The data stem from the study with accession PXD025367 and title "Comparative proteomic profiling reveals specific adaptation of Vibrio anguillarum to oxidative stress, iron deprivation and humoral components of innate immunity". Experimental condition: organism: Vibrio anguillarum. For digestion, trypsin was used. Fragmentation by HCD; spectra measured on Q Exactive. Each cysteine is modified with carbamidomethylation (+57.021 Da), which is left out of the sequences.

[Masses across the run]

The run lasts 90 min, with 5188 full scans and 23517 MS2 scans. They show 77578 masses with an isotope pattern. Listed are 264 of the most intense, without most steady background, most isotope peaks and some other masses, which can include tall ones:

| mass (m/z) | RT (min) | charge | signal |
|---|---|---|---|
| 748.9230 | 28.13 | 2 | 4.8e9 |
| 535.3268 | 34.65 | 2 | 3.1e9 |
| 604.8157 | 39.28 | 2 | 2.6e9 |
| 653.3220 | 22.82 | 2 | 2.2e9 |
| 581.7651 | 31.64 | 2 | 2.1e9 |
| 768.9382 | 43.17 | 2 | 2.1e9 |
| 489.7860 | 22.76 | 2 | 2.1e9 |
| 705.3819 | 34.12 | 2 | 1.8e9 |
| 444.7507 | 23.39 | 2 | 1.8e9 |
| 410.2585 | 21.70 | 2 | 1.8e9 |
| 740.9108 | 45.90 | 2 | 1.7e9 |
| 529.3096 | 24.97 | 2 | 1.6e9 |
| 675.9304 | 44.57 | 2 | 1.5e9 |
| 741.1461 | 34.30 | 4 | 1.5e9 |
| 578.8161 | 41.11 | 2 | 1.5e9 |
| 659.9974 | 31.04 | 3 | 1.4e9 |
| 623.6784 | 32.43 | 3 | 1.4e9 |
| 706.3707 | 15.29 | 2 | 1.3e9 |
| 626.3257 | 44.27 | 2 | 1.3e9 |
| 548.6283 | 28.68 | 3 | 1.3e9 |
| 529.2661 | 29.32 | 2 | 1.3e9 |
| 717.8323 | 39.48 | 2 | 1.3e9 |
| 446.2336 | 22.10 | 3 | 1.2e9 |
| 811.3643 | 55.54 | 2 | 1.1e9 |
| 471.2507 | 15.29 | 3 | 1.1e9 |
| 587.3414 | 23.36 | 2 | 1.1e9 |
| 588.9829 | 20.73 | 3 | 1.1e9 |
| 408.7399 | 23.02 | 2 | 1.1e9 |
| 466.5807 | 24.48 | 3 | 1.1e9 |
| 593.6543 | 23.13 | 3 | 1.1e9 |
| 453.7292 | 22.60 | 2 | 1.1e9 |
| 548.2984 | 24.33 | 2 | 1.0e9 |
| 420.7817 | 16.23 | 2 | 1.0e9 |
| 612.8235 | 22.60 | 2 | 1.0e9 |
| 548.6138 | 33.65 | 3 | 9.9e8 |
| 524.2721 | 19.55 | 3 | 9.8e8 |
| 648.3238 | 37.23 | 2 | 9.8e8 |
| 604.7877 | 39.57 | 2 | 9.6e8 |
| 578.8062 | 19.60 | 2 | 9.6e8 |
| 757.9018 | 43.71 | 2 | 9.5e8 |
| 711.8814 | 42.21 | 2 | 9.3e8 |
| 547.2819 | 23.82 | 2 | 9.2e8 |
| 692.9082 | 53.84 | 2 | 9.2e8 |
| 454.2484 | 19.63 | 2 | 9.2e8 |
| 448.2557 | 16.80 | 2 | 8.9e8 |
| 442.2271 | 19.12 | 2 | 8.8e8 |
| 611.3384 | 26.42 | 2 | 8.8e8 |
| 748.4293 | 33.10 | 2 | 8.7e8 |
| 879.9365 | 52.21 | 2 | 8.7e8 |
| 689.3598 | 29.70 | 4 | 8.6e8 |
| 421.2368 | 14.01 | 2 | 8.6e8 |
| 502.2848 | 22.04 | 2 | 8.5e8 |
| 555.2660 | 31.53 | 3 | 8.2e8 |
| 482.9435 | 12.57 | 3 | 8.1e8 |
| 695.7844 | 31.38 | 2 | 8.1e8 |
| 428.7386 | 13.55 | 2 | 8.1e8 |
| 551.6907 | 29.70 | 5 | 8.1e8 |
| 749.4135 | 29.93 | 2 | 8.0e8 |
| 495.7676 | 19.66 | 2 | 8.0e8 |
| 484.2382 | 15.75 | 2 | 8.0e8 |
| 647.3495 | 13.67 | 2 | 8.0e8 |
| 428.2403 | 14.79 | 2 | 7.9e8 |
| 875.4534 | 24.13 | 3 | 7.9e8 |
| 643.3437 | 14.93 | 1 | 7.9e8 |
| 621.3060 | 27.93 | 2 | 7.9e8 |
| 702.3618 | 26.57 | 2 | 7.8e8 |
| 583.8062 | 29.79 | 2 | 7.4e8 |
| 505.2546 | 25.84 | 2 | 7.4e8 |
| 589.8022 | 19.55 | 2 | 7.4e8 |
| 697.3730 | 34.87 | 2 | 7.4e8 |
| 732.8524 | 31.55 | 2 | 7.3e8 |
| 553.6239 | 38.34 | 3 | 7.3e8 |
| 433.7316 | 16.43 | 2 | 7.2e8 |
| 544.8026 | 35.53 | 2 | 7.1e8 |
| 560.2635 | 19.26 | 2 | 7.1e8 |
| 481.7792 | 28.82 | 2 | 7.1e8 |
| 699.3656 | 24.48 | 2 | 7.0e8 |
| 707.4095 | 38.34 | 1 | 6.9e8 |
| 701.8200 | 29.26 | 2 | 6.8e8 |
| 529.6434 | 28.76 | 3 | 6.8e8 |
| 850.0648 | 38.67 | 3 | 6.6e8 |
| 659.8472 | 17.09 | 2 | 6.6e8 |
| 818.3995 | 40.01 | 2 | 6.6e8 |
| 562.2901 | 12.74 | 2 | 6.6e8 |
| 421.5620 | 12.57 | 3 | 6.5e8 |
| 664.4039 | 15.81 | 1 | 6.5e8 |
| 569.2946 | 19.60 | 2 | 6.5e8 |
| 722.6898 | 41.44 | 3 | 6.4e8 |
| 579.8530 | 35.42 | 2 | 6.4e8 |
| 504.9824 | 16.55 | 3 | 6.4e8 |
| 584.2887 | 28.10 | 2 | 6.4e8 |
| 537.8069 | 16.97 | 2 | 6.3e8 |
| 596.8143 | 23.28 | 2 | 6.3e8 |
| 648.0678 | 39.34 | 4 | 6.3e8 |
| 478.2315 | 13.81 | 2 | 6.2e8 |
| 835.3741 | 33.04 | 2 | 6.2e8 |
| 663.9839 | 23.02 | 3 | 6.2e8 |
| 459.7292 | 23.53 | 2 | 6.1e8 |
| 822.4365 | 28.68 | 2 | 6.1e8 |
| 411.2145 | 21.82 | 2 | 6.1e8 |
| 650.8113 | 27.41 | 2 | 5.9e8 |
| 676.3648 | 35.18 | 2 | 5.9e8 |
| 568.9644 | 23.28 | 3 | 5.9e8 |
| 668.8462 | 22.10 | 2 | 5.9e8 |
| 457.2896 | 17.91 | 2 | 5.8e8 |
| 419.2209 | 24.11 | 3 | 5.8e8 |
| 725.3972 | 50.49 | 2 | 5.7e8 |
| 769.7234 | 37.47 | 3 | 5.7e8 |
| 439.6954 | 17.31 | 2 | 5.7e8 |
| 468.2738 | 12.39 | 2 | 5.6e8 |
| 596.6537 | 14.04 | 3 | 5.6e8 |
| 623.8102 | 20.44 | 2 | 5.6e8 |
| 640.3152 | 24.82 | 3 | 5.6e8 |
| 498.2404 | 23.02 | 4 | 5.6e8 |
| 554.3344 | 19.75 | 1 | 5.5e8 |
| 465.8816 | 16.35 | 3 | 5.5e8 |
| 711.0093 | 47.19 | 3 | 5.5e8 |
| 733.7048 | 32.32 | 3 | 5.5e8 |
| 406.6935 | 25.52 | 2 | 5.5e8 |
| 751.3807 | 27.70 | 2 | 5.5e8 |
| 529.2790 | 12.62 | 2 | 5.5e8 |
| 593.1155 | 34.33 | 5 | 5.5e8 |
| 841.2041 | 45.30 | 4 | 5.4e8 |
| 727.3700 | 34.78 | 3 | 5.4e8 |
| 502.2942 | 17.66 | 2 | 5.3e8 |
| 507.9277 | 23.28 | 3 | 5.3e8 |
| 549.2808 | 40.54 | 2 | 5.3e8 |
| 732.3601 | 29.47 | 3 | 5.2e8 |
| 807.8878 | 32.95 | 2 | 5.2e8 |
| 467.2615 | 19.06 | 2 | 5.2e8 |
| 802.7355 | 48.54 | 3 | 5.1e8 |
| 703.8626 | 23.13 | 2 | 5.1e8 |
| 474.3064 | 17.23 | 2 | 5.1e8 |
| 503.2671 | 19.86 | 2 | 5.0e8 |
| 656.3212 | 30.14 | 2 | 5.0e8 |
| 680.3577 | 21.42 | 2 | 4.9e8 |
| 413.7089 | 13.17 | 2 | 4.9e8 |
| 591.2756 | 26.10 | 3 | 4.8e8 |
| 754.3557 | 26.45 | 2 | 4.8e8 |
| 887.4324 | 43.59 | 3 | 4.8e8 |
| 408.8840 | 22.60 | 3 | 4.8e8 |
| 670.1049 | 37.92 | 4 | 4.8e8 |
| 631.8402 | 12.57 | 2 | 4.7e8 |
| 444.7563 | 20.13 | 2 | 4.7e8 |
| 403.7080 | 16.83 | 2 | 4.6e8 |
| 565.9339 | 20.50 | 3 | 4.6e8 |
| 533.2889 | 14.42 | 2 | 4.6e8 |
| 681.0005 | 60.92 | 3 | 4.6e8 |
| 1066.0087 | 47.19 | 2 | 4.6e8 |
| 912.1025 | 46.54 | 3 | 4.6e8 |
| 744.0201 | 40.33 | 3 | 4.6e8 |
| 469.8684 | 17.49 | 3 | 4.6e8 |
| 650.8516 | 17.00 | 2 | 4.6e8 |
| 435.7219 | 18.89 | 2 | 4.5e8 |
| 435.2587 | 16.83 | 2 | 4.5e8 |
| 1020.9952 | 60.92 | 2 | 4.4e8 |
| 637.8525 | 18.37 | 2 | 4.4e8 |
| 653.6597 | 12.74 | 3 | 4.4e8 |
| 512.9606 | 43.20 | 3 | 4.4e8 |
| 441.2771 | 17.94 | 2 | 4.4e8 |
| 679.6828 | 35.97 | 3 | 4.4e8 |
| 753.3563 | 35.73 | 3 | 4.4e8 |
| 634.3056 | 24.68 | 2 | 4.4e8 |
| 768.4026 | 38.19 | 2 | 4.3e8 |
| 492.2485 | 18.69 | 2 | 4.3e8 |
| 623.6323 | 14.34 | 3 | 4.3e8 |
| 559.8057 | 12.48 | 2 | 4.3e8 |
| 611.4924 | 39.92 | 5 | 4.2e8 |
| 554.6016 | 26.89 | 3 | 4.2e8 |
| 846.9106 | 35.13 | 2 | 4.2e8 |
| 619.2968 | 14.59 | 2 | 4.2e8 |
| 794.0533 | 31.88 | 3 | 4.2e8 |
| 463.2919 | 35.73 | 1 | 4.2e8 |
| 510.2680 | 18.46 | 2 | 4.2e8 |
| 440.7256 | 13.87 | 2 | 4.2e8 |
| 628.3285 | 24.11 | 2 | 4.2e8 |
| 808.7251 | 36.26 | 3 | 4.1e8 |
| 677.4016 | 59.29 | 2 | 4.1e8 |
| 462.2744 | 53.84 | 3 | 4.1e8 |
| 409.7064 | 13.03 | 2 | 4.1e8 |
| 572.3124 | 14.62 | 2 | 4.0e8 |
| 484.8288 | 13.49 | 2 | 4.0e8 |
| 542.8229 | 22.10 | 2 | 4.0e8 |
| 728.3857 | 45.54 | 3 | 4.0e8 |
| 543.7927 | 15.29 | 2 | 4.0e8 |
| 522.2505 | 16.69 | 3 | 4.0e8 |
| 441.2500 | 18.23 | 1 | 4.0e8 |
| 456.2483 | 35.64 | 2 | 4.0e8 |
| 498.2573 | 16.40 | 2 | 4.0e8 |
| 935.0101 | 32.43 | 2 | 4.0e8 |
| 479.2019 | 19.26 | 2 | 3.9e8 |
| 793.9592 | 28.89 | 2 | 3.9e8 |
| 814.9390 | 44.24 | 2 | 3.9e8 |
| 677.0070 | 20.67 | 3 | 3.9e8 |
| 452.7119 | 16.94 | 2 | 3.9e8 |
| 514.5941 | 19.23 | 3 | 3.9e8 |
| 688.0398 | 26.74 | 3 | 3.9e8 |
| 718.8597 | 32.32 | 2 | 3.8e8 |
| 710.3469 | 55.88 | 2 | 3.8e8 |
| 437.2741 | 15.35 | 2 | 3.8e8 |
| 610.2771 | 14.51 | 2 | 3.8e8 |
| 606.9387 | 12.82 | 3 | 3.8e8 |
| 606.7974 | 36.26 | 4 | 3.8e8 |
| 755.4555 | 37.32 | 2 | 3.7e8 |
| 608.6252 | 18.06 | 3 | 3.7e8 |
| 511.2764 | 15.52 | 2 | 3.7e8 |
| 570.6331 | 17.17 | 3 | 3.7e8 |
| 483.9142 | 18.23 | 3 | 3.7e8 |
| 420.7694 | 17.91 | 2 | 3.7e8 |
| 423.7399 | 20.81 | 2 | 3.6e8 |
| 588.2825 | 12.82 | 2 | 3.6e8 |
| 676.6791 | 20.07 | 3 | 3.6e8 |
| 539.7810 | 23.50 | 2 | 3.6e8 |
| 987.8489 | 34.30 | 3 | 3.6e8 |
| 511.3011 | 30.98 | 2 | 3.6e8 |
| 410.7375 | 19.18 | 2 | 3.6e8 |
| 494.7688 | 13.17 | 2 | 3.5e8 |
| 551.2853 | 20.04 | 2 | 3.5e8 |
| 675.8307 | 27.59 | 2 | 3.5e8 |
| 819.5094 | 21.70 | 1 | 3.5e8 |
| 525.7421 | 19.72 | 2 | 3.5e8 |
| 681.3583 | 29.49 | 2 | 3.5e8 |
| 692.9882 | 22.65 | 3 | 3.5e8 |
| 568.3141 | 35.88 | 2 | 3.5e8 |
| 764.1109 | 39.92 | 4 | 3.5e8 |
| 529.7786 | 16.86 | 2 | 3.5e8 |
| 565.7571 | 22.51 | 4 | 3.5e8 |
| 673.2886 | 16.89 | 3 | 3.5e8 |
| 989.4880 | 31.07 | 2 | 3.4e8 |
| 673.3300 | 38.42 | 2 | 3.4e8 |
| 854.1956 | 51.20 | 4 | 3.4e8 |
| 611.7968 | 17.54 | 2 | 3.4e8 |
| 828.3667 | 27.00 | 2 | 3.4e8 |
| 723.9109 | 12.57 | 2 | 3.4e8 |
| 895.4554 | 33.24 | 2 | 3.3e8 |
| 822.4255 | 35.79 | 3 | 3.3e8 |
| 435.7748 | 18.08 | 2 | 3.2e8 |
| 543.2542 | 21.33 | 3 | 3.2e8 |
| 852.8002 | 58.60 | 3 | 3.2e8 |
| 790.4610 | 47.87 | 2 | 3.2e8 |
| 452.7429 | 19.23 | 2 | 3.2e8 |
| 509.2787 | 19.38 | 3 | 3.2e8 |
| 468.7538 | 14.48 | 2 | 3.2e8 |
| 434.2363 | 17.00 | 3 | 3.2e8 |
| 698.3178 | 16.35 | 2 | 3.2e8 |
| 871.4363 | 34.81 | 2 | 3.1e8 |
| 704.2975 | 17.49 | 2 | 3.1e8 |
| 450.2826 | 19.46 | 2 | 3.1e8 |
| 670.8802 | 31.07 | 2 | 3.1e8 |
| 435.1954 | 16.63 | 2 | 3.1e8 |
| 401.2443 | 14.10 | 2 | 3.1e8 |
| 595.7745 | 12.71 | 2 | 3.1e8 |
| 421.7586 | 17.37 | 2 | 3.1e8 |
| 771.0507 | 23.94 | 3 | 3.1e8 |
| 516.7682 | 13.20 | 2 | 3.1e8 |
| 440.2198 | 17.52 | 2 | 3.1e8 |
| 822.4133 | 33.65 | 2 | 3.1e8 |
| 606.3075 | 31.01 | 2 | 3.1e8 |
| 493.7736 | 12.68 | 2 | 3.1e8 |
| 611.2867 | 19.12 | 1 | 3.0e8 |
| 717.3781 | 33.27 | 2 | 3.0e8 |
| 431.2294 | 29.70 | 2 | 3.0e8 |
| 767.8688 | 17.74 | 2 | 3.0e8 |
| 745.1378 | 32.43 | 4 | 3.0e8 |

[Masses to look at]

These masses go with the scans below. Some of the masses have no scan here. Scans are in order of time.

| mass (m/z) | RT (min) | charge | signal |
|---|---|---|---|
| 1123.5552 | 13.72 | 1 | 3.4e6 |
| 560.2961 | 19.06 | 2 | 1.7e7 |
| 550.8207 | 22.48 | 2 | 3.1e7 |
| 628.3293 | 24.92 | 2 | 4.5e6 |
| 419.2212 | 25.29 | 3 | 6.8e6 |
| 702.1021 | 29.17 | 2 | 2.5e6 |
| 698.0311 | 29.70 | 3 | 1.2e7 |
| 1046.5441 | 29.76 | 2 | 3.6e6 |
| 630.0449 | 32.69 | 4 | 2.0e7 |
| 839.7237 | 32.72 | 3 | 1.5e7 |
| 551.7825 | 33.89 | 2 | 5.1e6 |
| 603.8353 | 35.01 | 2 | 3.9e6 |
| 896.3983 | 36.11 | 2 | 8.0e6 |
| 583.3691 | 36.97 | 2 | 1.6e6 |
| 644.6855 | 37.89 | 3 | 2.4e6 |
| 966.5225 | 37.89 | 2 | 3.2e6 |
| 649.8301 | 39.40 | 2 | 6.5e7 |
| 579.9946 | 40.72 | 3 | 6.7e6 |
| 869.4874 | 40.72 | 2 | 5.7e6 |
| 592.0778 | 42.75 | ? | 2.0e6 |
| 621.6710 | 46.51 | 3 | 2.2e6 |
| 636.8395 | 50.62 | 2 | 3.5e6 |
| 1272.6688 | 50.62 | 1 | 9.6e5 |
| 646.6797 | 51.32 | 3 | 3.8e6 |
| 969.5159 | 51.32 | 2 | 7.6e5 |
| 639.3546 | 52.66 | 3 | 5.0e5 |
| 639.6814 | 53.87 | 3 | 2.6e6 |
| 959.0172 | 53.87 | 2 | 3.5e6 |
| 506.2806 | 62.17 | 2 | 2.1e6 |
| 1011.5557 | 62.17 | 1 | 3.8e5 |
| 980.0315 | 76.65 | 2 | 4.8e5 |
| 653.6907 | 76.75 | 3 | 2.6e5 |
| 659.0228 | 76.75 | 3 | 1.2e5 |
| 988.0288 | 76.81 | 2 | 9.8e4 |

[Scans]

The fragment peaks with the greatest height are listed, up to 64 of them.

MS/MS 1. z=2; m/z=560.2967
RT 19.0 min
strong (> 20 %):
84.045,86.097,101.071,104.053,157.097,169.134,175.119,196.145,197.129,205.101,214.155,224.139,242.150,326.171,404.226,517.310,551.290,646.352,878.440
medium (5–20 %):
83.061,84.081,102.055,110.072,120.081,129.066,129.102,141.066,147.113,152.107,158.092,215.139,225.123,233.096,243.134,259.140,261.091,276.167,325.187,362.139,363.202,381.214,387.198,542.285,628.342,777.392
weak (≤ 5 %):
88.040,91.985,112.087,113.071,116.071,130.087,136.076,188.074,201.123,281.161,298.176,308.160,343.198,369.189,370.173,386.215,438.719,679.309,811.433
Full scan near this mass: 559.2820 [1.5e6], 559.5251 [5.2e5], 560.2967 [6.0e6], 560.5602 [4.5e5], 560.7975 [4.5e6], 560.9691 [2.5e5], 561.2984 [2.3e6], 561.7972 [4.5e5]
Leading candidate: QLTMEIQTR 0.99
Fragment assignments: {"Imm-E-H2O": 84.045, "Imm-L/I": 86.097, "a1": 101.071, "Imm-E": 102.055, "Imm-M": 104.053, "Imm-R-NH3": 112.087, "y1-NH3": 158.092, "y1": 175.119, "internal LT-H2O": 197.129, "internal TM-CO": 205.101, "a2": 214.155, "internal LT": 215.139, "b2-H2O": 224.139, "b2-NH3": 225.123, "internal TM": 233.096, "b2": 242.150, "internal EI": 243.134, "y2-NH3": 259.140, "internal ME": 261.091, "y2": 276.167, "b3-H2O": 325.187, "b3-NH3": 326.171, "b3": 343.198, "internal TME": 362.139, "y3-H2O": 386.215, "y3-NH3": 387.198, "y3": 404.226, "y4": 517.310, "precursor-H2O²⁺": 551.290, "y5-H2O": 628.342, "y5": 646.352, "y6": 777.392, "y7": 878.440}

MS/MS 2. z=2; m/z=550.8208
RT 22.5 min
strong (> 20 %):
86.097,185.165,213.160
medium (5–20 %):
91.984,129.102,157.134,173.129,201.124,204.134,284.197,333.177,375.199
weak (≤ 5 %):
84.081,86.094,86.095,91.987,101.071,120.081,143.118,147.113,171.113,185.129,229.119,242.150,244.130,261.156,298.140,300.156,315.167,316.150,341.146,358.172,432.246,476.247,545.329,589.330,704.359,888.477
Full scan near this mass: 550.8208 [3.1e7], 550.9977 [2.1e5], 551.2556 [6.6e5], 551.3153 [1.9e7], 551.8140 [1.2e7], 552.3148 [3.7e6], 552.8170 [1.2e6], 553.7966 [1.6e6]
Leading candidate: LVAIDLTNNK 0.99
Fragment assignments: {"Imm-K-NH3": 84.081, "Imm-L/I": 86.097, "y1-H2O": 129.102, "internal VA-CO": 143.118, "y1": 147.113, "internal AI-CO": 157.134, "internal VA": 171.113, "internal AI": 185.129, "a2": 185.165, "b2": 213.160, "internal ID": 229.119, "y2-NH3": 244.130, "y2": 261.156, "b3": 284.197, "internal AID": 300.156, "y3-NH3": 358.172, "y3": 375.199, "y4": 476.247, "y5": 589.330, "y6": 704.359, "y8": 888.477}
Likely also present: LSDLQLVEGK [z=2] - b2 201.124, y2 204.134, b3 316.150, y3 333.177, y4 432.246, y5 545.329

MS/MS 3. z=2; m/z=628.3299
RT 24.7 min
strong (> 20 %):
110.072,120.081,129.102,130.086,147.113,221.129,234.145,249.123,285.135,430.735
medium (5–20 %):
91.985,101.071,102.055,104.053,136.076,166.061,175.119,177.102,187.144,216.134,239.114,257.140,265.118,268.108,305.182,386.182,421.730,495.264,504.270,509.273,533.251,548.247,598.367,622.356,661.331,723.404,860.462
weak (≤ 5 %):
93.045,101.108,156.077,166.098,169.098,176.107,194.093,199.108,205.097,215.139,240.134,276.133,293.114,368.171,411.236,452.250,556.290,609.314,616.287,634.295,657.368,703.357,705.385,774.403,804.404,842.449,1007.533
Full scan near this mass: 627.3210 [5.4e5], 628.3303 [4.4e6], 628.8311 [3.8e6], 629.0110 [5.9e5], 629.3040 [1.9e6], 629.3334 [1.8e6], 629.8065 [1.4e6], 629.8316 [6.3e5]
Leading candidate: TFFHTLGFASK 0.50; or TFFHTIGFASK 0.50
I/L variants: identical fragment masses.
Fragment assignments (best match): {"Imm-K": 101.108, "Imm-H": 110.072, "Imm-F": 120.081, "y1-H2O": 129.102, "y1-NH3": 130.086, "y1": 147.113, "internal GF-CO": 177.102, "internal TL-CO": 187.144, "internal GF": 205.097, "internal TL": 215.139, "y2-H2O": 216.134, "a2": 221.129, "y2": 234.145, "internal HT": 239.114, "b2": 249.123, "internal FH-CO": 257.140, "internal GFA": 276.133, "internal FH": 285.135, "y3": 305.182, "internal FHT-H2O": 368.171, "internal FHT": 386.182, "y8-H2O²⁺": 421.730, "y8²⁺": 430.735, "y4": 452.250, "y9-H2O²⁺": 495.264, "y9²⁺": 504.270, "y5": 509.273, "b4": 533.251, "b5-H2O": 616.287, "y6": 622.356, "b5": 634.295, "y7": 723.404, "b7": 804.404, "y8-H2O": 842.449, "y8": 860.462, "y9": 1007.533}

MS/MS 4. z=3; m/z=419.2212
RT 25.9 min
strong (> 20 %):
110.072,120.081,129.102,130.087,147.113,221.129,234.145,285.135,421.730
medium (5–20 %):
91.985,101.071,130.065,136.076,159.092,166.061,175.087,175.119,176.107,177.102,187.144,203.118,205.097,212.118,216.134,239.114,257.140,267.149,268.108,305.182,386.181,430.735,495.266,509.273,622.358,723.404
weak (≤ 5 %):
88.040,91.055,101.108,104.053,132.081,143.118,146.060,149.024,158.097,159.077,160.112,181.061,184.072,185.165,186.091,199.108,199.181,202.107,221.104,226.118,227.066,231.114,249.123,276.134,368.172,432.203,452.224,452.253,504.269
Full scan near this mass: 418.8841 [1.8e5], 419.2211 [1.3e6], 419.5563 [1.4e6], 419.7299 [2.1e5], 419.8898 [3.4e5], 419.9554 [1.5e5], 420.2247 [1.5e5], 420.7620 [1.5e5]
Leading candidate: TFFHTLGFASK 0.50; or TFFHTIGFASK 0.50
I/L variants: identical fragment masses.
Fragment assignments (best match): {"Imm-K": 101.108, "Imm-H": 110.072, "Imm-F": 120.081, "y1-H2O": 129.102, "y1-NH3": 130.087, "y1": 147.113, "internal AS": 159.077, "internal GF-CO": 177.102, "internal GF": 205.097, "y2-H2O": 216.134, "internal HT-H2O": 221.104, "a2": 221.129, "b2-H2O": 231.114, "y2": 234.145, "internal HT": 239.114, "b2": 249.123, "internal FH-CO": 257.140, "internal GFA": 276.134, "internal FH": 285.135, "y3": 305.182, "internal FHT-H2O": 368.172, "internal FHT": 386.181, "y8-H2O²⁺": 421.730, "y8²⁺": 430.735, "internal FFH": 432.203, "y4": 452.253, "y9-H2O²⁺": 495.266, "y9²⁺": 504.269, "y5": 509.273, "y6": 622.358, "y7": 723.404}

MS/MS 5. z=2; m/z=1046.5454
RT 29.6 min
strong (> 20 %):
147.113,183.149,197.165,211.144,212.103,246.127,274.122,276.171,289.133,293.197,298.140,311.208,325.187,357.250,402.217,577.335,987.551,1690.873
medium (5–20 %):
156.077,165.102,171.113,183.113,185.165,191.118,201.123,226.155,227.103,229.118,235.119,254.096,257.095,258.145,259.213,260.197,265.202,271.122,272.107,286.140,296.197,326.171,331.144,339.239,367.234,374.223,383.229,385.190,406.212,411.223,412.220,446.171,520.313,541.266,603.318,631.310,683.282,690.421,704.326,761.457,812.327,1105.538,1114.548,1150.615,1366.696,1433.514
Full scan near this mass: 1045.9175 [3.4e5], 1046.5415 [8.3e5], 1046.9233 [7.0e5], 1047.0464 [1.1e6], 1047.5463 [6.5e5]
Leading candidate: KCIPNLSEYPEAIGYPIK 0.98
Fragment assignments: {"y1": 147.113, "y2": 260.197, "b2-H2O": 271.122, "b2-NH3": 272.107, "b2": 289.133, "internal PEA": 298.140, "internal IPN": 325.187, "y3-H2O": 339.239, "y3": 357.250, "a3": 374.223, "b3-NH3": 385.190, "b3": 402.217, "internal PEAI": 411.223, "internal PNLS": 412.220, "y4": 520.313, "internal PNLSE": 541.266, "y5": 577.335, "internal PEAIGY": 631.310, "y6": 690.421, "internal PNLSEY": 704.326, "y7": 761.457, "y9": 987.551, "b9": 1105.538, "y10": 1150.615, "y12": 1366.696, "y15": 1690.873}

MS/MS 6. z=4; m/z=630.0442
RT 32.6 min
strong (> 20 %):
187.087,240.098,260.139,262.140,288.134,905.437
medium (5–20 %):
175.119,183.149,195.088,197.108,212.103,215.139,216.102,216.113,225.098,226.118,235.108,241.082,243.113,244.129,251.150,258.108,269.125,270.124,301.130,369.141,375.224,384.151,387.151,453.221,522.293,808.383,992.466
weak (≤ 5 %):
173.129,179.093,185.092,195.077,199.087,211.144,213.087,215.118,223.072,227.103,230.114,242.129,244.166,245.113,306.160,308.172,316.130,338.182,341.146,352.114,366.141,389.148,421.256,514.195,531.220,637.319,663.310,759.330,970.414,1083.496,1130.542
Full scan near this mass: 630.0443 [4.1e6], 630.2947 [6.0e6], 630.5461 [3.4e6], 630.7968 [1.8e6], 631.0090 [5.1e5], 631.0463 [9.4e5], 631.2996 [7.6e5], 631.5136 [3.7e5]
Leading candidate: TWEQEMYHGLIHSPGNDFIDK 0.90
Fragment assignments: {"internal SP": 185.092, "internal HG": 195.088, "internal HS": 225.098, "internal EQ-CO": 230.114, "internal EQ-H2O": 240.098, "y2-H2O": 244.129, "y2-NH3": 245.113, "internal IH": 251.150, "internal EQ": 258.108, "a2": 260.139, "y2": 262.140, "internal PGN": 269.125, "b2-H2O": 270.124, "b2": 288.134, "internal YH": 301.130, "internal HGL": 308.172, "internal WE": 316.130, "internal IHS": 338.182, "internal EQE-H2O": 369.141, "y3": 375.224, "internal PGND": 384.151, "internal EQE": 387.151, "internal QEM": 389.148, "internal HGLI": 421.256, "y8²⁺": 453.221, "y4": 522.293, "internal PGNDF": 531.220, "y5": 637.319, "y7": 808.383, "y8": 905.437, "y9": 992.466}

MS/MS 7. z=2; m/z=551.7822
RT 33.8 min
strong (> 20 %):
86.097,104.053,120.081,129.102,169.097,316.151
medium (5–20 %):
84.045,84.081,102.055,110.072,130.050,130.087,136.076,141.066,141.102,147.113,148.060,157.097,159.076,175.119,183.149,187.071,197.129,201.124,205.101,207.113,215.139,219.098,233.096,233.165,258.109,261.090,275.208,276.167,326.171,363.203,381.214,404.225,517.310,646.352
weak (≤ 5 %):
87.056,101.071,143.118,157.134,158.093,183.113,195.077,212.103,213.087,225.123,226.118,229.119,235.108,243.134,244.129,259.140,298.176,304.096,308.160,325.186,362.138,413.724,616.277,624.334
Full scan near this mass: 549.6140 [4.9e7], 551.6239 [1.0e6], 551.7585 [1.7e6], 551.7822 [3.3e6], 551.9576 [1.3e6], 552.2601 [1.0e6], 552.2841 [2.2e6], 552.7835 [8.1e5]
Compared with scan 1, this peptide measures about 17.03 Da lighter. Recurring here: scan 1's y1, y2, y3, y4 and y5. Shifted by that mass: that scan's b2 to 225.123, b3 to 326.171.
Leading candidate: [-17.0265]-QLTMEIQTR 0.99
Fragment assignments: {"a1": 84.045, "Imm-L/I": 86.097, "Imm-Q": 101.071, "Imm-E": 102.055, "Imm-M": 104.053, "y1-NH3": 158.093, "y1": 175.119, "a2": 197.129, "b2-H2O": 207.113, "b2": 225.123, "y2-NH3": 259.140, "y2": 276.167, "a3": 298.176, "b3-H2O": 308.160, "b3": 326.171, "internal TME": 362.138, "y3": 404.225, "y4": 517.310, "y5": 646.352}

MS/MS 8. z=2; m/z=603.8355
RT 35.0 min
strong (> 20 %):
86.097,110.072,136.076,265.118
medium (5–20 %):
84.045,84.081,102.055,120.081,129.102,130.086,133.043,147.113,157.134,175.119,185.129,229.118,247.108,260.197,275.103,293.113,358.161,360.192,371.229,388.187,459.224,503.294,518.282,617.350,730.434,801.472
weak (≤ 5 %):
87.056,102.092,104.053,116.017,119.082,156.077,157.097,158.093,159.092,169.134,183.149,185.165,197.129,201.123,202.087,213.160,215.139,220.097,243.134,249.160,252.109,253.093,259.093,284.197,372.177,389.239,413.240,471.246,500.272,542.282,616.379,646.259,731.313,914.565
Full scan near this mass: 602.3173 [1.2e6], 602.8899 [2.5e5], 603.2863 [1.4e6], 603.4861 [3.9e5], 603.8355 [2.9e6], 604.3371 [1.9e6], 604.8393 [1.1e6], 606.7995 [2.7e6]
Leading candidate: EYIALVEELK 0.99
Fragment assignments: {"Imm-E-H2O": 84.045, "Imm-K-NH3": 84.081, "Imm-L/I": 86.097, "a1": 102.055, "y1-H2O": 129.102, "y1-NH3": 130.086, "Imm-Y": 136.076, "y1": 147.113, "internal IA-CO": 157.134, "internal IA": 185.129, "internal LV-CO": 185.165, "internal VE-CO": 201.123, "internal LV": 213.160, "internal EL-CO": 215.139, "internal VE": 229.118, "internal EL": 243.134, "internal EE": 259.093, "y2": 260.197, "a2": 265.118, "b2-H2O": 275.103, "internal ALV": 284.197, "b2": 293.113, "internal VEE": 358.161, "y3-H2O": 371.229, "internal EEL": 372.177, "b3-H2O": 388.187, "y3": 389.239, "internal ALVE": 413.240, "b4-H2O": 459.224, "internal LVEE": 471.246, "y4-H2O": 500.272, "y4": 518.282, "y5": 617.350, "y6": 730.434, "y7": 801.472, "y8": 914.565}

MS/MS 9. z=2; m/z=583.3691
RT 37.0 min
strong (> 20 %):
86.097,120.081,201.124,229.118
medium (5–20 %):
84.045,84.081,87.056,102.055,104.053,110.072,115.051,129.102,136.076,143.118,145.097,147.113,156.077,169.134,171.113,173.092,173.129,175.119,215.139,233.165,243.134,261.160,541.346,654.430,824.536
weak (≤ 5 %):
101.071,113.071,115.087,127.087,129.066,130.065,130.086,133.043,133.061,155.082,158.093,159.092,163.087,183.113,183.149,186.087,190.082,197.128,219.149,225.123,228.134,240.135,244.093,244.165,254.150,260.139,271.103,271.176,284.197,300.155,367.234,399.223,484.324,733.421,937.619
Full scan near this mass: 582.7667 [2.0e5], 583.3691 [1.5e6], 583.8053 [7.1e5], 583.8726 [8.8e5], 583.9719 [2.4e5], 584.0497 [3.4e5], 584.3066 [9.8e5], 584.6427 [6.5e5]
Leading candidate: VELGIIGPVIR 0.99
Fragment assignments: {"Imm-E-H2O": 84.045, "Imm-L/I": 86.097, "Imm-E": 102.055, "y1-NH3": 158.093, "y1": 175.119, "a2": 201.124, "b2": 229.118, "internal GPV": 254.150, "y5²⁺": 271.176, "internal LGI": 284.197, "internal ELG": 300.155, "internal IGPV": 367.234, "b4": 399.223, "y4": 484.324, "y5": 541.346, "y6": 654.430, "y8": 824.536, "y9": 937.619}

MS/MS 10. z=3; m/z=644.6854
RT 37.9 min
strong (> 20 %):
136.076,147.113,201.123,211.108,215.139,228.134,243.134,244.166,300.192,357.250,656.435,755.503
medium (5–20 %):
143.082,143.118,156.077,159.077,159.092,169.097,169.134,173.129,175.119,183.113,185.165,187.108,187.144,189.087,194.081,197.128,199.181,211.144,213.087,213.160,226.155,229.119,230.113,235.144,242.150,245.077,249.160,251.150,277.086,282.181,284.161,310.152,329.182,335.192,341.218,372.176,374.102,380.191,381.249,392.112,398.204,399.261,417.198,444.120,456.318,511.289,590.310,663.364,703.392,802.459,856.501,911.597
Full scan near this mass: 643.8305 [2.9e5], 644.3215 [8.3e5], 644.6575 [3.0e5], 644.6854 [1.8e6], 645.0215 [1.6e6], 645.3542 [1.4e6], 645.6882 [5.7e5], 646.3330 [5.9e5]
Leading candidate: VQTSIDEM[+15.9949]TGVVSIVLPK 0.99
Fragment assignments: {"y1": 147.113, "b2-NH3": 211.108, "y2-H2O": 226.155, "b2": 228.134, "y2": 244.166, "internal VSI-H2O": 282.181, "internal VSI": 300.192, "b3": 329.182, "y3": 357.250, "internal DEM[+15.9949]-H2O": 374.102, "internal DEM[+15.9949]": 392.112, "b4-H2O": 398.204, "internal VVSI": 399.261, "internal TSID": 417.198, "y4": 456.318, "b5-H2O": 511.289, "y6": 656.435, "y7": 755.503, "y9": 911.597}

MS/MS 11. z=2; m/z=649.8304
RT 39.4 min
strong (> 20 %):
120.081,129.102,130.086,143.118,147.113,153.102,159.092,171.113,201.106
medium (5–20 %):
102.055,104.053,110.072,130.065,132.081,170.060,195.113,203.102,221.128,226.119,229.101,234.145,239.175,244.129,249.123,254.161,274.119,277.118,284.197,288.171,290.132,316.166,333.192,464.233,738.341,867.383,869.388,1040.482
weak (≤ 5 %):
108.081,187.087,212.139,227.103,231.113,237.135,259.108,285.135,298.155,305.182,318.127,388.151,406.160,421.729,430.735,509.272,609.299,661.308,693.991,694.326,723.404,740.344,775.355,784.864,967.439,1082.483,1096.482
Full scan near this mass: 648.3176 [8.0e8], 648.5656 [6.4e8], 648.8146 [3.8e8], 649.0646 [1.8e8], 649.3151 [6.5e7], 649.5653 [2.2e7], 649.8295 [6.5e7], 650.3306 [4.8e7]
Leading candidate: [+43.0058]-TFFHTLGFASK 0.25; or [+43.0058]-TFFHTIGFASK 0.25
I/L variants: identical fragment masses.
Fragment assignments (best match): {"Imm-H": 110.072, "Imm-F": 120.081, "y1-H2O": 129.102, "y1-NH3": 130.086, "y1": 147.113, "y2": 234.145, "b2-H2O": 274.119, "y3": 305.182, "y8-H2O²⁺": 421.729, "y8²⁺": 430.735, "y5": 509.272, "y7": 723.404}

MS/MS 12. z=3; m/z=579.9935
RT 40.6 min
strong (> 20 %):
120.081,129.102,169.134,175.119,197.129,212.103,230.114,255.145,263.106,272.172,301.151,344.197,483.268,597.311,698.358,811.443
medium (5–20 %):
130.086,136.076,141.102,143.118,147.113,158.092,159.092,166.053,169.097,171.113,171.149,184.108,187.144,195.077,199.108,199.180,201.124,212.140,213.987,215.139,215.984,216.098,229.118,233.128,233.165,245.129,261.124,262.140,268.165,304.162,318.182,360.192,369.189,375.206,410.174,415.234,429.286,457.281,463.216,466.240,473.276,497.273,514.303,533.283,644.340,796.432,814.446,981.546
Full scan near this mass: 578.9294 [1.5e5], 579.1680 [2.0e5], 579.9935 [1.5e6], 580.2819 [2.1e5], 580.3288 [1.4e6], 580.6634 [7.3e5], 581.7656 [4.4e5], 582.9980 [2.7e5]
Leading candidate: TQAPVFLGIITNPNPR 0.99
Fragment assignments: {"Imm-F": 120.081, "internal AP-CO": 141.102, "internal LG-CO": 143.118, "y1-NH3": 158.092, "internal AP": 169.097, "internal PV-CO": 169.134, "internal LG": 171.113, "y1": 175.119, "internal IT-CO": 187.144, "internal PV": 197.129, "b2-H2O": 212.103, "internal IT": 215.139, "internal TN": 216.098, "b2": 230.114, "y2-NH3": 255.145, "internal APV": 268.165, "y2": 272.172, "b3": 301.151, "internal FLG": 318.182, "internal PVF": 344.197, "y3-NH3": 369.189, "internal APVF": 415.234, "internal PVFL": 457.281, "y4-NH3": 466.240, "y4": 483.268, "b5": 497.273, "internal PVFLG": 514.303, "y5": 597.311, "b6": 644.340, "y6": 698.358, "b8-H2O": 796.432, "y7": 811.443, "b8": 814.446, "y9": 981.546}

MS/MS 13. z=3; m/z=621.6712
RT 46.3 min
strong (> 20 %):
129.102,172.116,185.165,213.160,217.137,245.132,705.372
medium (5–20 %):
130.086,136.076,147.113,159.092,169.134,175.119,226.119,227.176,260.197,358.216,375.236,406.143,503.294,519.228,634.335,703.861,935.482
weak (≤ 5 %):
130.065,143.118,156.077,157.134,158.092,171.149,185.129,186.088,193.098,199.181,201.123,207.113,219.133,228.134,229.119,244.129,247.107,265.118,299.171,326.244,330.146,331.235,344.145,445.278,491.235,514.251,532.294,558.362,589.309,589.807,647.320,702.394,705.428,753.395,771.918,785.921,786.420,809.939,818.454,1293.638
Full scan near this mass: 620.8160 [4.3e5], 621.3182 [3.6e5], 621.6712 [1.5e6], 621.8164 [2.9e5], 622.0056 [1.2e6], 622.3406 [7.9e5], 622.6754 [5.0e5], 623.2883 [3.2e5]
Leading candidate: MILVIDDKDDFLNALK 0.99
Fragment assignments: {"y1-H2O": 129.102, "y1-NH3": 130.086, "y1": 147.113, "a2": 217.137, "b2": 245.132, "y2": 260.197, "internal LNA": 299.171, "internal ILV": 326.244, "y3": 331.235, "internal IDD": 344.145, "b3": 358.216, "y4": 445.278, "y9²⁺": 532.294, "y5": 558.362, "y10²⁺": 589.807, "y11²⁺": 647.320, "y12²⁺": 703.861, "y6": 705.428, "y13²⁺": 753.395, "y14²⁺": 809.939, "y8": 935.482, "y11": 1293.638}

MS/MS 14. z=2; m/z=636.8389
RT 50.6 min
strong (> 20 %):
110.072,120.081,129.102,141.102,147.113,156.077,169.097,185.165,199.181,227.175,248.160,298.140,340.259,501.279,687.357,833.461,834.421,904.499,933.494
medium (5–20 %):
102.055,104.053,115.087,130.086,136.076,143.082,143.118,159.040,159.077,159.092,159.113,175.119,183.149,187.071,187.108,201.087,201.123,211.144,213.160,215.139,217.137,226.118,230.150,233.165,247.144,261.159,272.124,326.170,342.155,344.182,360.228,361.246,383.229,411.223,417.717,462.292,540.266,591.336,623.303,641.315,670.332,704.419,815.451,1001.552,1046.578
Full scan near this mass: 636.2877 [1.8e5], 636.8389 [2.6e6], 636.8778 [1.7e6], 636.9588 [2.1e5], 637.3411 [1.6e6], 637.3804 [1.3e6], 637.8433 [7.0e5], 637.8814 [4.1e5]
Leading candidate: [+43.0058]-DIPAEIETLTK 0.85
Fragment assignments: {"Imm-E": 102.055, "y1-H2O": 129.102, "y1-NH3": 130.086, "y1": 147.113, "b1": 159.040, "y2-H2O": 230.150, "y2": 248.160, "b2": 272.124, "internal PAE": 298.140, "internal IET-H2O": 326.170, "internal IET": 344.182, "y3": 361.246, "internal IPAE": 411.223, "y4": 462.292, "y9²⁺": 501.279, "internal PAEIE": 540.266, "y5": 591.336, "internal PAEIET": 641.315, "y6": 704.419, "y7-H2O": 815.451, "y7": 833.461, "y8": 904.499, "y9": 1001.552}

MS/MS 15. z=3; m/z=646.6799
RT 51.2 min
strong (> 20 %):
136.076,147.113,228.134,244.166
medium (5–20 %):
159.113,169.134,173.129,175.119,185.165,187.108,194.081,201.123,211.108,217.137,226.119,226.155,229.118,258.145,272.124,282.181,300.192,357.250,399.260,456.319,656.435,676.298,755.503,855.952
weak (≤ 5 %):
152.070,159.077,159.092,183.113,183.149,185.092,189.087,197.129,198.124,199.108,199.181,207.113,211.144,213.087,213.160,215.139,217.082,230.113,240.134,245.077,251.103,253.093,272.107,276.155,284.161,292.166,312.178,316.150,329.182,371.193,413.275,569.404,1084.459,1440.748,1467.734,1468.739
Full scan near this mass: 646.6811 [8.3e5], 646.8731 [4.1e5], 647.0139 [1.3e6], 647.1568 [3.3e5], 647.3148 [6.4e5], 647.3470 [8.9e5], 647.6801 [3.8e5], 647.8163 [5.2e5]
Relative to scan 10, the neutral mass is about 5.98 Da heavier. Shared peaks include that scan's b2, b3, y1, y2, y3, y4, y6 and y7.
Leading candidate: VQTSIDEMTGVVSIVLPK + a sodium ion in place of a proton (+21.982 Da) (site open) 0.90
Fragment assignments: {"y1": 147.113, "internal TG": 159.077, "internal VS-CO": 159.113, "internal SI-CO": 173.129, "internal SI-H2O": 183.113, "internal LP-CO": 183.149, "internal IV-CO": 185.165, "internal VS": 187.108, "internal TS": 189.087, "internal SI": 201.123, "b2-NH3": 211.108, "internal LP": 211.144, "internal IV": 213.160, "y2-H2O": 226.155, "b2": 228.134, "internal QT": 230.113, "internal TGV-H2O": 240.134, "y2": 244.166, "internal ID[+21.9819]": 251.103, "internal TGV": 258.145, "internal VSI-H2O": 282.181, "internal VSI": 300.192, "b3": 329.182, "y3": 357.250, "internal VVSI": 399.260, "internal SIVL": 413.275, "y4": 456.319, "y5": 569.404, "y6": 656.435, "y7": 755.503, "y16²⁺": 855.952, "b10": 1084.459}

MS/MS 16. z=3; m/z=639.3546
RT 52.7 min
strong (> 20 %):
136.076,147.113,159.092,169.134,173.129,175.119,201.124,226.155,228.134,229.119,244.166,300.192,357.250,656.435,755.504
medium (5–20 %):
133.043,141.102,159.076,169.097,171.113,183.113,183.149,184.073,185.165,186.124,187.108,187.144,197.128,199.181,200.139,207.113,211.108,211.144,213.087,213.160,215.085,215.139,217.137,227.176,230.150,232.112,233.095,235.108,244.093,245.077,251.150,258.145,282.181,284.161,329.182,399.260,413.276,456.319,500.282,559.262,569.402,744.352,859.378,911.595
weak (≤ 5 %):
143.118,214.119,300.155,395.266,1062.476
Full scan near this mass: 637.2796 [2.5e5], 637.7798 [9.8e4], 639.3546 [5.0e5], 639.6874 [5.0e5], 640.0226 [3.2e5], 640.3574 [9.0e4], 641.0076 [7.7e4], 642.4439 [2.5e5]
Compared with scan 10, this peptide measures about 15.99 Da lighter. The peaks in common include that scan's b3, y1, y2, y3, y4, y6, y7 and y9.
Leading candidate: VQTSIDEMTGVVSIVLPK 0.99
Fragment assignments: {"y1": 147.113, "a2": 200.139, "b2-NH3": 211.108, "y2-H2O": 226.155, "b2": 228.134, "y2": 244.166, "internal TGV": 258.145, "internal VSI-H2O": 282.181, "internal VSI": 300.192, "b3": 329.182, "y3": 357.250, "internal VVSI": 399.260, "internal SIVL": 413.276, "y4": 456.319, "y5": 569.402, "y6": 656.435, "y7": 755.504, "y9": 911.595, "b10": 1062.476}

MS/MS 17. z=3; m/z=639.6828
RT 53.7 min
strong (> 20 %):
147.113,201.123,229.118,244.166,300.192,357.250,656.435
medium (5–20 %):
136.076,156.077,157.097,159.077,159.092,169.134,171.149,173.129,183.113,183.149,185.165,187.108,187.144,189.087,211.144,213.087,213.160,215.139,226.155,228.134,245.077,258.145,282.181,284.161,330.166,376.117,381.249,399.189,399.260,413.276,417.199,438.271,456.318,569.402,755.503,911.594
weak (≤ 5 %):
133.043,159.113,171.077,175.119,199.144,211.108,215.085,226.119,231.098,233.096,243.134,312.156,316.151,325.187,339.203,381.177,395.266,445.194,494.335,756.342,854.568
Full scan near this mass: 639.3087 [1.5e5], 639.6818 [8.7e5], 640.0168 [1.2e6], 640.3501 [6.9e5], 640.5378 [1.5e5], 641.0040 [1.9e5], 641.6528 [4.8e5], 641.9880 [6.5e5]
Against scan 16, this peptide measures about 0.98 Da heavier. Recurring here: scan 16's y1, y2, y3, y4, y5, y6, y7 and y9. Moved by the same mass: scan 16's b2 to 229.118, b3 to 330.166.
Leading candidate: VQ[+0.9840]TSIDEMTGVVSIVLPK 0.95
Fragment assignments: {"y1": 147.113, "internal GV": 157.097, "internal TG": 159.077, "internal VS-CO": 159.113, "internal TS-H2O": 171.077, "internal VV-CO": 171.149, "internal LP-CO": 183.149, "internal IV-CO": 185.165, "internal VS": 187.108, "internal TS": 189.087, "internal VV": 199.144, "a2": 201.123, "b2-H2O": 211.108, "internal LP": 211.144, "internal Q[+0.9840]T-H2O": 213.087, "internal IV": 213.160, "internal MT-H2O": 215.085, "y2-H2O": 226.155, "b2": 229.118, "internal Q[+0.9840]T": 231.098, "internal MT": 233.096, "y2": 244.166, "internal DE": 245.077, "internal TGV": 258.145, "internal VSI-H2O": 282.181, "internal VSI": 300.192, "b3-H2O": 312.156, "internal SID": 316.151, "b3": 330.166, "y3": 357.250, "internal DEM": 376.117, "b4-H2O": 399.189, "internal VVSI": 399.260, "internal SIVL": 413.276, "b4": 417.199, "internal SIDE": 445.194, "y4": 456.318, "y5": 569.402, "y6": 656.435, "y7": 755.503, "b7-H2O": 756.342, "y8": 854.568, "y9": 911.594}

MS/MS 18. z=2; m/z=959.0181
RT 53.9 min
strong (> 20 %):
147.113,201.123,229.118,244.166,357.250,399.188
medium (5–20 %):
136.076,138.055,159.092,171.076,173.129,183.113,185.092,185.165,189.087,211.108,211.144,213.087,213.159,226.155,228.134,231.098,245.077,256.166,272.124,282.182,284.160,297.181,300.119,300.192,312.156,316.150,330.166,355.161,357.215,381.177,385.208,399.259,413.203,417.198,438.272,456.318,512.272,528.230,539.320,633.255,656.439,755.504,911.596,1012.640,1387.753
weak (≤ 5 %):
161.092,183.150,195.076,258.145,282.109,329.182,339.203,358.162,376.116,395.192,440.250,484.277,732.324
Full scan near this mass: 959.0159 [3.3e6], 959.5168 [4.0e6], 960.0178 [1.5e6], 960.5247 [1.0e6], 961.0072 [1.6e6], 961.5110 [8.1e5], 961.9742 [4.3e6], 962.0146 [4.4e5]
Same neutral mass as scan 17, at another charge and at about the same time. The peaks in common include scan 17's b4, y1, y2, y3, y4, y6, y7 and y9.
Leading candidate: VQ[+0.9840]TSIDEMTGVVSIVLPK 0.95
Fragment assignments: {"y1": 147.113, "internal TS-CO": 161.092, "internal TS-H2O": 171.076, "internal LP-CO": 183.150, "internal IV-CO": 185.165, "internal TS": 189.087, "a2": 201.123, "b2-H2O": 211.108, "internal LP": 211.144, "internal Q[+0.9840]T-H2O": 213.087, "internal IV": 213.159, "y2-H2O": 226.155, "b2": 229.118, "internal Q[+0.9840]T": 231.098, "y2": 244.166, "internal DE": 245.077, "internal GVV": 256.166, "internal TGV": 258.145, "internal VSI-H2O": 282.182, "internal VSI": 300.192, "b3-H2O": 312.156, "internal SID": 316.150, "b3": 330.166, "internal TGVV": 357.215, "y3": 357.250, "internal IDE": 358.162, "internal DEM": 376.116, "b4-H2O": 399.188, "internal VVSI": 399.259, "b4": 417.198, "y4": 456.318, "b5-H2O": 512.272, "y6": 656.439, "y7": 755.504, "y9": 911.596, "y10": 1012.640, "y13": 1387.753}

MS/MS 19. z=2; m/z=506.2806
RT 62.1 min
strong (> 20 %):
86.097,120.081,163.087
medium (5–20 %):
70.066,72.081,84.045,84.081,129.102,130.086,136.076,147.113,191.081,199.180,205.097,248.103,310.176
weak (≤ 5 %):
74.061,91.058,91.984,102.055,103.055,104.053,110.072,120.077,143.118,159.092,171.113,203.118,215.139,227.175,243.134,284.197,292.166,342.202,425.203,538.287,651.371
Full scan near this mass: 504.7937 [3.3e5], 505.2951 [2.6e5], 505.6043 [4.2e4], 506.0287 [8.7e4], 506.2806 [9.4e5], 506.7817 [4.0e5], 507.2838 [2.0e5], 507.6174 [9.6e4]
Leading candidate: [+43.0058]-FGILLDYK 0.90
Fragment assignments: {"Imm-K-NH3": 84.081, "Imm-L/I": 86.097, "Imm-F": 120.081, "y1-H2O": 129.102, "y1-NH3": 130.086, "Imm-Y": 136.076, "internal GI-CO": 143.118, "y1": 147.113, "a1": 163.087, "internal GI": 171.113, "b1": 191.081, "internal IL-CO": 199.180, "internal IL": 227.175, "b2": 248.103, "internal GIL": 284.197, "y2-H2O": 292.166, "y2": 310.176, "internal LLD": 342.202, "y3": 425.203, "y4": 538.287, "y5": 651.371}

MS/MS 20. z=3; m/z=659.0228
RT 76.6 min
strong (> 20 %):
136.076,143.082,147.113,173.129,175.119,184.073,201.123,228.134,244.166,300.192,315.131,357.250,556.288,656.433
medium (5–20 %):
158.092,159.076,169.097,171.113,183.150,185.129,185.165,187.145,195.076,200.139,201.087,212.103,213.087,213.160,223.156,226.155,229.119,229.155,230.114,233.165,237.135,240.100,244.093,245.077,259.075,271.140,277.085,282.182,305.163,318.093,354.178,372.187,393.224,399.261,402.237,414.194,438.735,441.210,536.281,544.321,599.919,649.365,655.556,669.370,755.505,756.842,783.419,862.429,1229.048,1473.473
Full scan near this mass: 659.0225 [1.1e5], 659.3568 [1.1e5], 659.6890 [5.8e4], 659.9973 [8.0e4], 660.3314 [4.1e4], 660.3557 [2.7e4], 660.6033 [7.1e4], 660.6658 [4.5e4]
Leading candidate: [+43.0058]-VQTSIDEM[+15.9949]TGVVSIVLPK 0.40
Fragment assignments: {"b1": 143.082, "y1": 147.113, "y2-H2O": 226.155, "y2": 244.166, "b2": 271.140, "internal VSI-H2O": 282.182, "internal VSI": 300.192, "b3-H2O": 354.178, "y3": 357.250, "b3": 372.187, "internal VVSI": 399.261, "b4-H2O": 441.210, "y6": 656.433, "y7": 755.505}

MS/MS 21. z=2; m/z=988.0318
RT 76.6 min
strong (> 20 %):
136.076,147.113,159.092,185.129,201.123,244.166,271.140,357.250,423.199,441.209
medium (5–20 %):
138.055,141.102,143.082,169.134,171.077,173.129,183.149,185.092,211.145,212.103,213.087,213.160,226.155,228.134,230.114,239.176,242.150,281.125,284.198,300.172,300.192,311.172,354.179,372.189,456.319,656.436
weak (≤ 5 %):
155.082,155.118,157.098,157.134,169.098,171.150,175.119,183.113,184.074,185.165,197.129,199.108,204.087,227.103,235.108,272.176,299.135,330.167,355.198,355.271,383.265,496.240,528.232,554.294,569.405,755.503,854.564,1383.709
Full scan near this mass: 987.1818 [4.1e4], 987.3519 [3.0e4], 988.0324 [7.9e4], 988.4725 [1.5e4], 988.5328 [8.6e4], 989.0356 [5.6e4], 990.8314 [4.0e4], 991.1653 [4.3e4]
Against scan 10, this peptide measures about 43.01 Da heavier. The peaks in common include scan 10's y1, y2, y3, y4, y6 and y7. Moved by the same mass: scan 10's b3 to 372.189.
Leading candidate: [+43.0058]-VQTSIDEM[+15.9949]TGVVSIVLPK 0.90
Fragment assignments: {"b1": 143.082, "y1": 147.113, "internal GV": 157.098, "internal SI-CO": 173.129, "internal SI-H2O": 183.113, "internal LP-CO": 183.149, "internal IV-CO": 185.165, "internal SI": 201.123, "internal LP": 211.145, "internal QT-H2O": 212.103, "internal IV": 213.160, "y2-H2O": 226.155, "internal QT": 230.114, "y2": 244.166, "b2": 271.140, "internal VSI": 300.192, "b3-H2O": 354.179, "y3": 357.250, "b3": 372.189, "b4-H2O": 441.209, "y4": 456.319, "b5-H2O": 554.294, "y5": 569.405, "y6": 656.436, "y7": 755.503, "y8": 854.564}

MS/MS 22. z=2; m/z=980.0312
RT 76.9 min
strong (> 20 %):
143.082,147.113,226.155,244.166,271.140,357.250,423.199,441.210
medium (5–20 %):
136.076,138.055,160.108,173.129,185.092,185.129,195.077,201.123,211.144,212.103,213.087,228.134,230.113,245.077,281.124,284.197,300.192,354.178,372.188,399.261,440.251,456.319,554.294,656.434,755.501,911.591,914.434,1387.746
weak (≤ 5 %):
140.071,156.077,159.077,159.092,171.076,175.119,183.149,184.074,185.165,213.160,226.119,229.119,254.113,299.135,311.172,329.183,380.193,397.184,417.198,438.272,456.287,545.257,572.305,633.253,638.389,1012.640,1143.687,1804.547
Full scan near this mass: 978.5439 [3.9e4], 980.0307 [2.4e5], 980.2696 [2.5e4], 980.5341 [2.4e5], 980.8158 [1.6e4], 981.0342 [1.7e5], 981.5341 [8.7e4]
Compared with scan 21, this peptide measures about 16.00 Da lighter. Shared peaks include scan 21's b2, b3, y1, y2, y3, y4, y6 and y7.
Leading candidate: [+43.0058]-VQTSIDEMTGVVSIVLPK 0.90
Fragment assignments: {"b1": 143.082, "y1": 147.113, "internal TG": 159.077, "internal SI-CO": 173.129, "internal LP-CO": 183.149, "internal IV-CO": 185.165, "internal SI": 201.123, "internal LP": 211.144, "internal QT-H2O": 212.103, "internal IV": 213.160, "y2-H2O": 226.155, "internal ID": 229.119, "internal QT": 230.113, "y2": 244.166, "internal DE": 245.077, "b2-NH3": 254.113, "b2": 271.140, "internal VSI": 300.192, "b3-H2O": 354.178, "y3": 357.250, "b3": 372.188, "internal VVSI": 399.261, "internal TSID": 417.198, "b4-H2O": 441.210, "y4": 456.319, "b5-H2O": 554.294, "b5": 572.305, "y6": 656.434, "y7": 755.501, "y9": 911.591, "y10": 1012.640, "y11": 1143.687, "y13": 1387.746}

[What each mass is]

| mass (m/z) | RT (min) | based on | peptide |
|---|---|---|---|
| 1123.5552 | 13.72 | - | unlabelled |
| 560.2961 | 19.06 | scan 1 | QLTMEIQTR |
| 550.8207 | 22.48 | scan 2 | LVAIDLTNNK |
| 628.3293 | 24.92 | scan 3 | TFFHTLGFASK (I or L uncertain) |
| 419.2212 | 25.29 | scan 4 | TFFHTLGFASK (I or L uncertain) |
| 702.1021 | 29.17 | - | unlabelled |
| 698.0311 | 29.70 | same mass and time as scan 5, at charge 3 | KCIPNLSEYPEAIGYPIK |
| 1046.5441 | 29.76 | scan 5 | KCIPNLSEYPEAIGYPIK |
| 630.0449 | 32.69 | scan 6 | TWEQEMYHGLIHSPGNDFIDK |
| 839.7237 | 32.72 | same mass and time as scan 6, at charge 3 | TWEQEMYHGLIHSPGNDFIDK |
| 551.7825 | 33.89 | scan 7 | [-17.0265]-QLTMEIQTR |
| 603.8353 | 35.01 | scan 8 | EYIALVEELK |
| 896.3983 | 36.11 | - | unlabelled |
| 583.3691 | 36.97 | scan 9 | VELGIIGPVIR |
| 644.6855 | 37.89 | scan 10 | VQTSIDEM[+15.9949]TGVVSIVLPK |
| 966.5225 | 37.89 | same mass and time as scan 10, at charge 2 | VQTSIDEM[+15.9949]TGVVSIVLPK |
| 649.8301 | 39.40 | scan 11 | [+43.0058]-TFFHTLGFASK (only a guess) |
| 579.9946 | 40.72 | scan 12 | TQAPVFLGIITNPNPR |
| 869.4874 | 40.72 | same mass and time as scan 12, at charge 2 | TQAPVFLGIITNPNPR |
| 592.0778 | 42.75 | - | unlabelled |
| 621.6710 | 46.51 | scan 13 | MILVIDDKDDFLNALK |
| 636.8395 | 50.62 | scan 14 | [+43.0058]-DIPAEIETLTK |
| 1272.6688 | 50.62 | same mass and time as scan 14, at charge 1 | [+43.0058]-DIPAEIETLTK |
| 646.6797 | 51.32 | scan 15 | VQTSIDEMTGVVSIVLPK with a sodium ion in place of a proton (+21.982 Da); the site is not settled |
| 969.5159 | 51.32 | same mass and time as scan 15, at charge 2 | VQTSIDEMTGVVSIVLPK plus a sodium ion in place of a proton (+21.982 Da), site not determined |
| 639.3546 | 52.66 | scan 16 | VQTSIDEMTGVVSIVLPK |
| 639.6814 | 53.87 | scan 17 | VQ[+0.9840]TSIDEMTGVVSIVLPK |
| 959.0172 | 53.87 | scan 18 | VQ[+0.9840]TSIDEMTGVVSIVLPK |
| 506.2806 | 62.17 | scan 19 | [+43.0058]-FGILLDYK |
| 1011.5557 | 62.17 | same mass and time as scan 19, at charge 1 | [+43.0058]-FGILLDYK |
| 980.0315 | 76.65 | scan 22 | [+43.0058]-VQTSIDEMTGVVSIVLPK |
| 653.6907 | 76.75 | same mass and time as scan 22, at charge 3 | [+43.0058]-VQTSIDEMTGVVSIVLPK |
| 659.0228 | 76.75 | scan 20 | [+43.0058]-VQTSIDEM[+15.9949]TGVVSIVLPK (only a guess) |
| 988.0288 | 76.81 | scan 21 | [+43.0058]-VQTSIDEM[+15.9949]TGVVSIVLPK |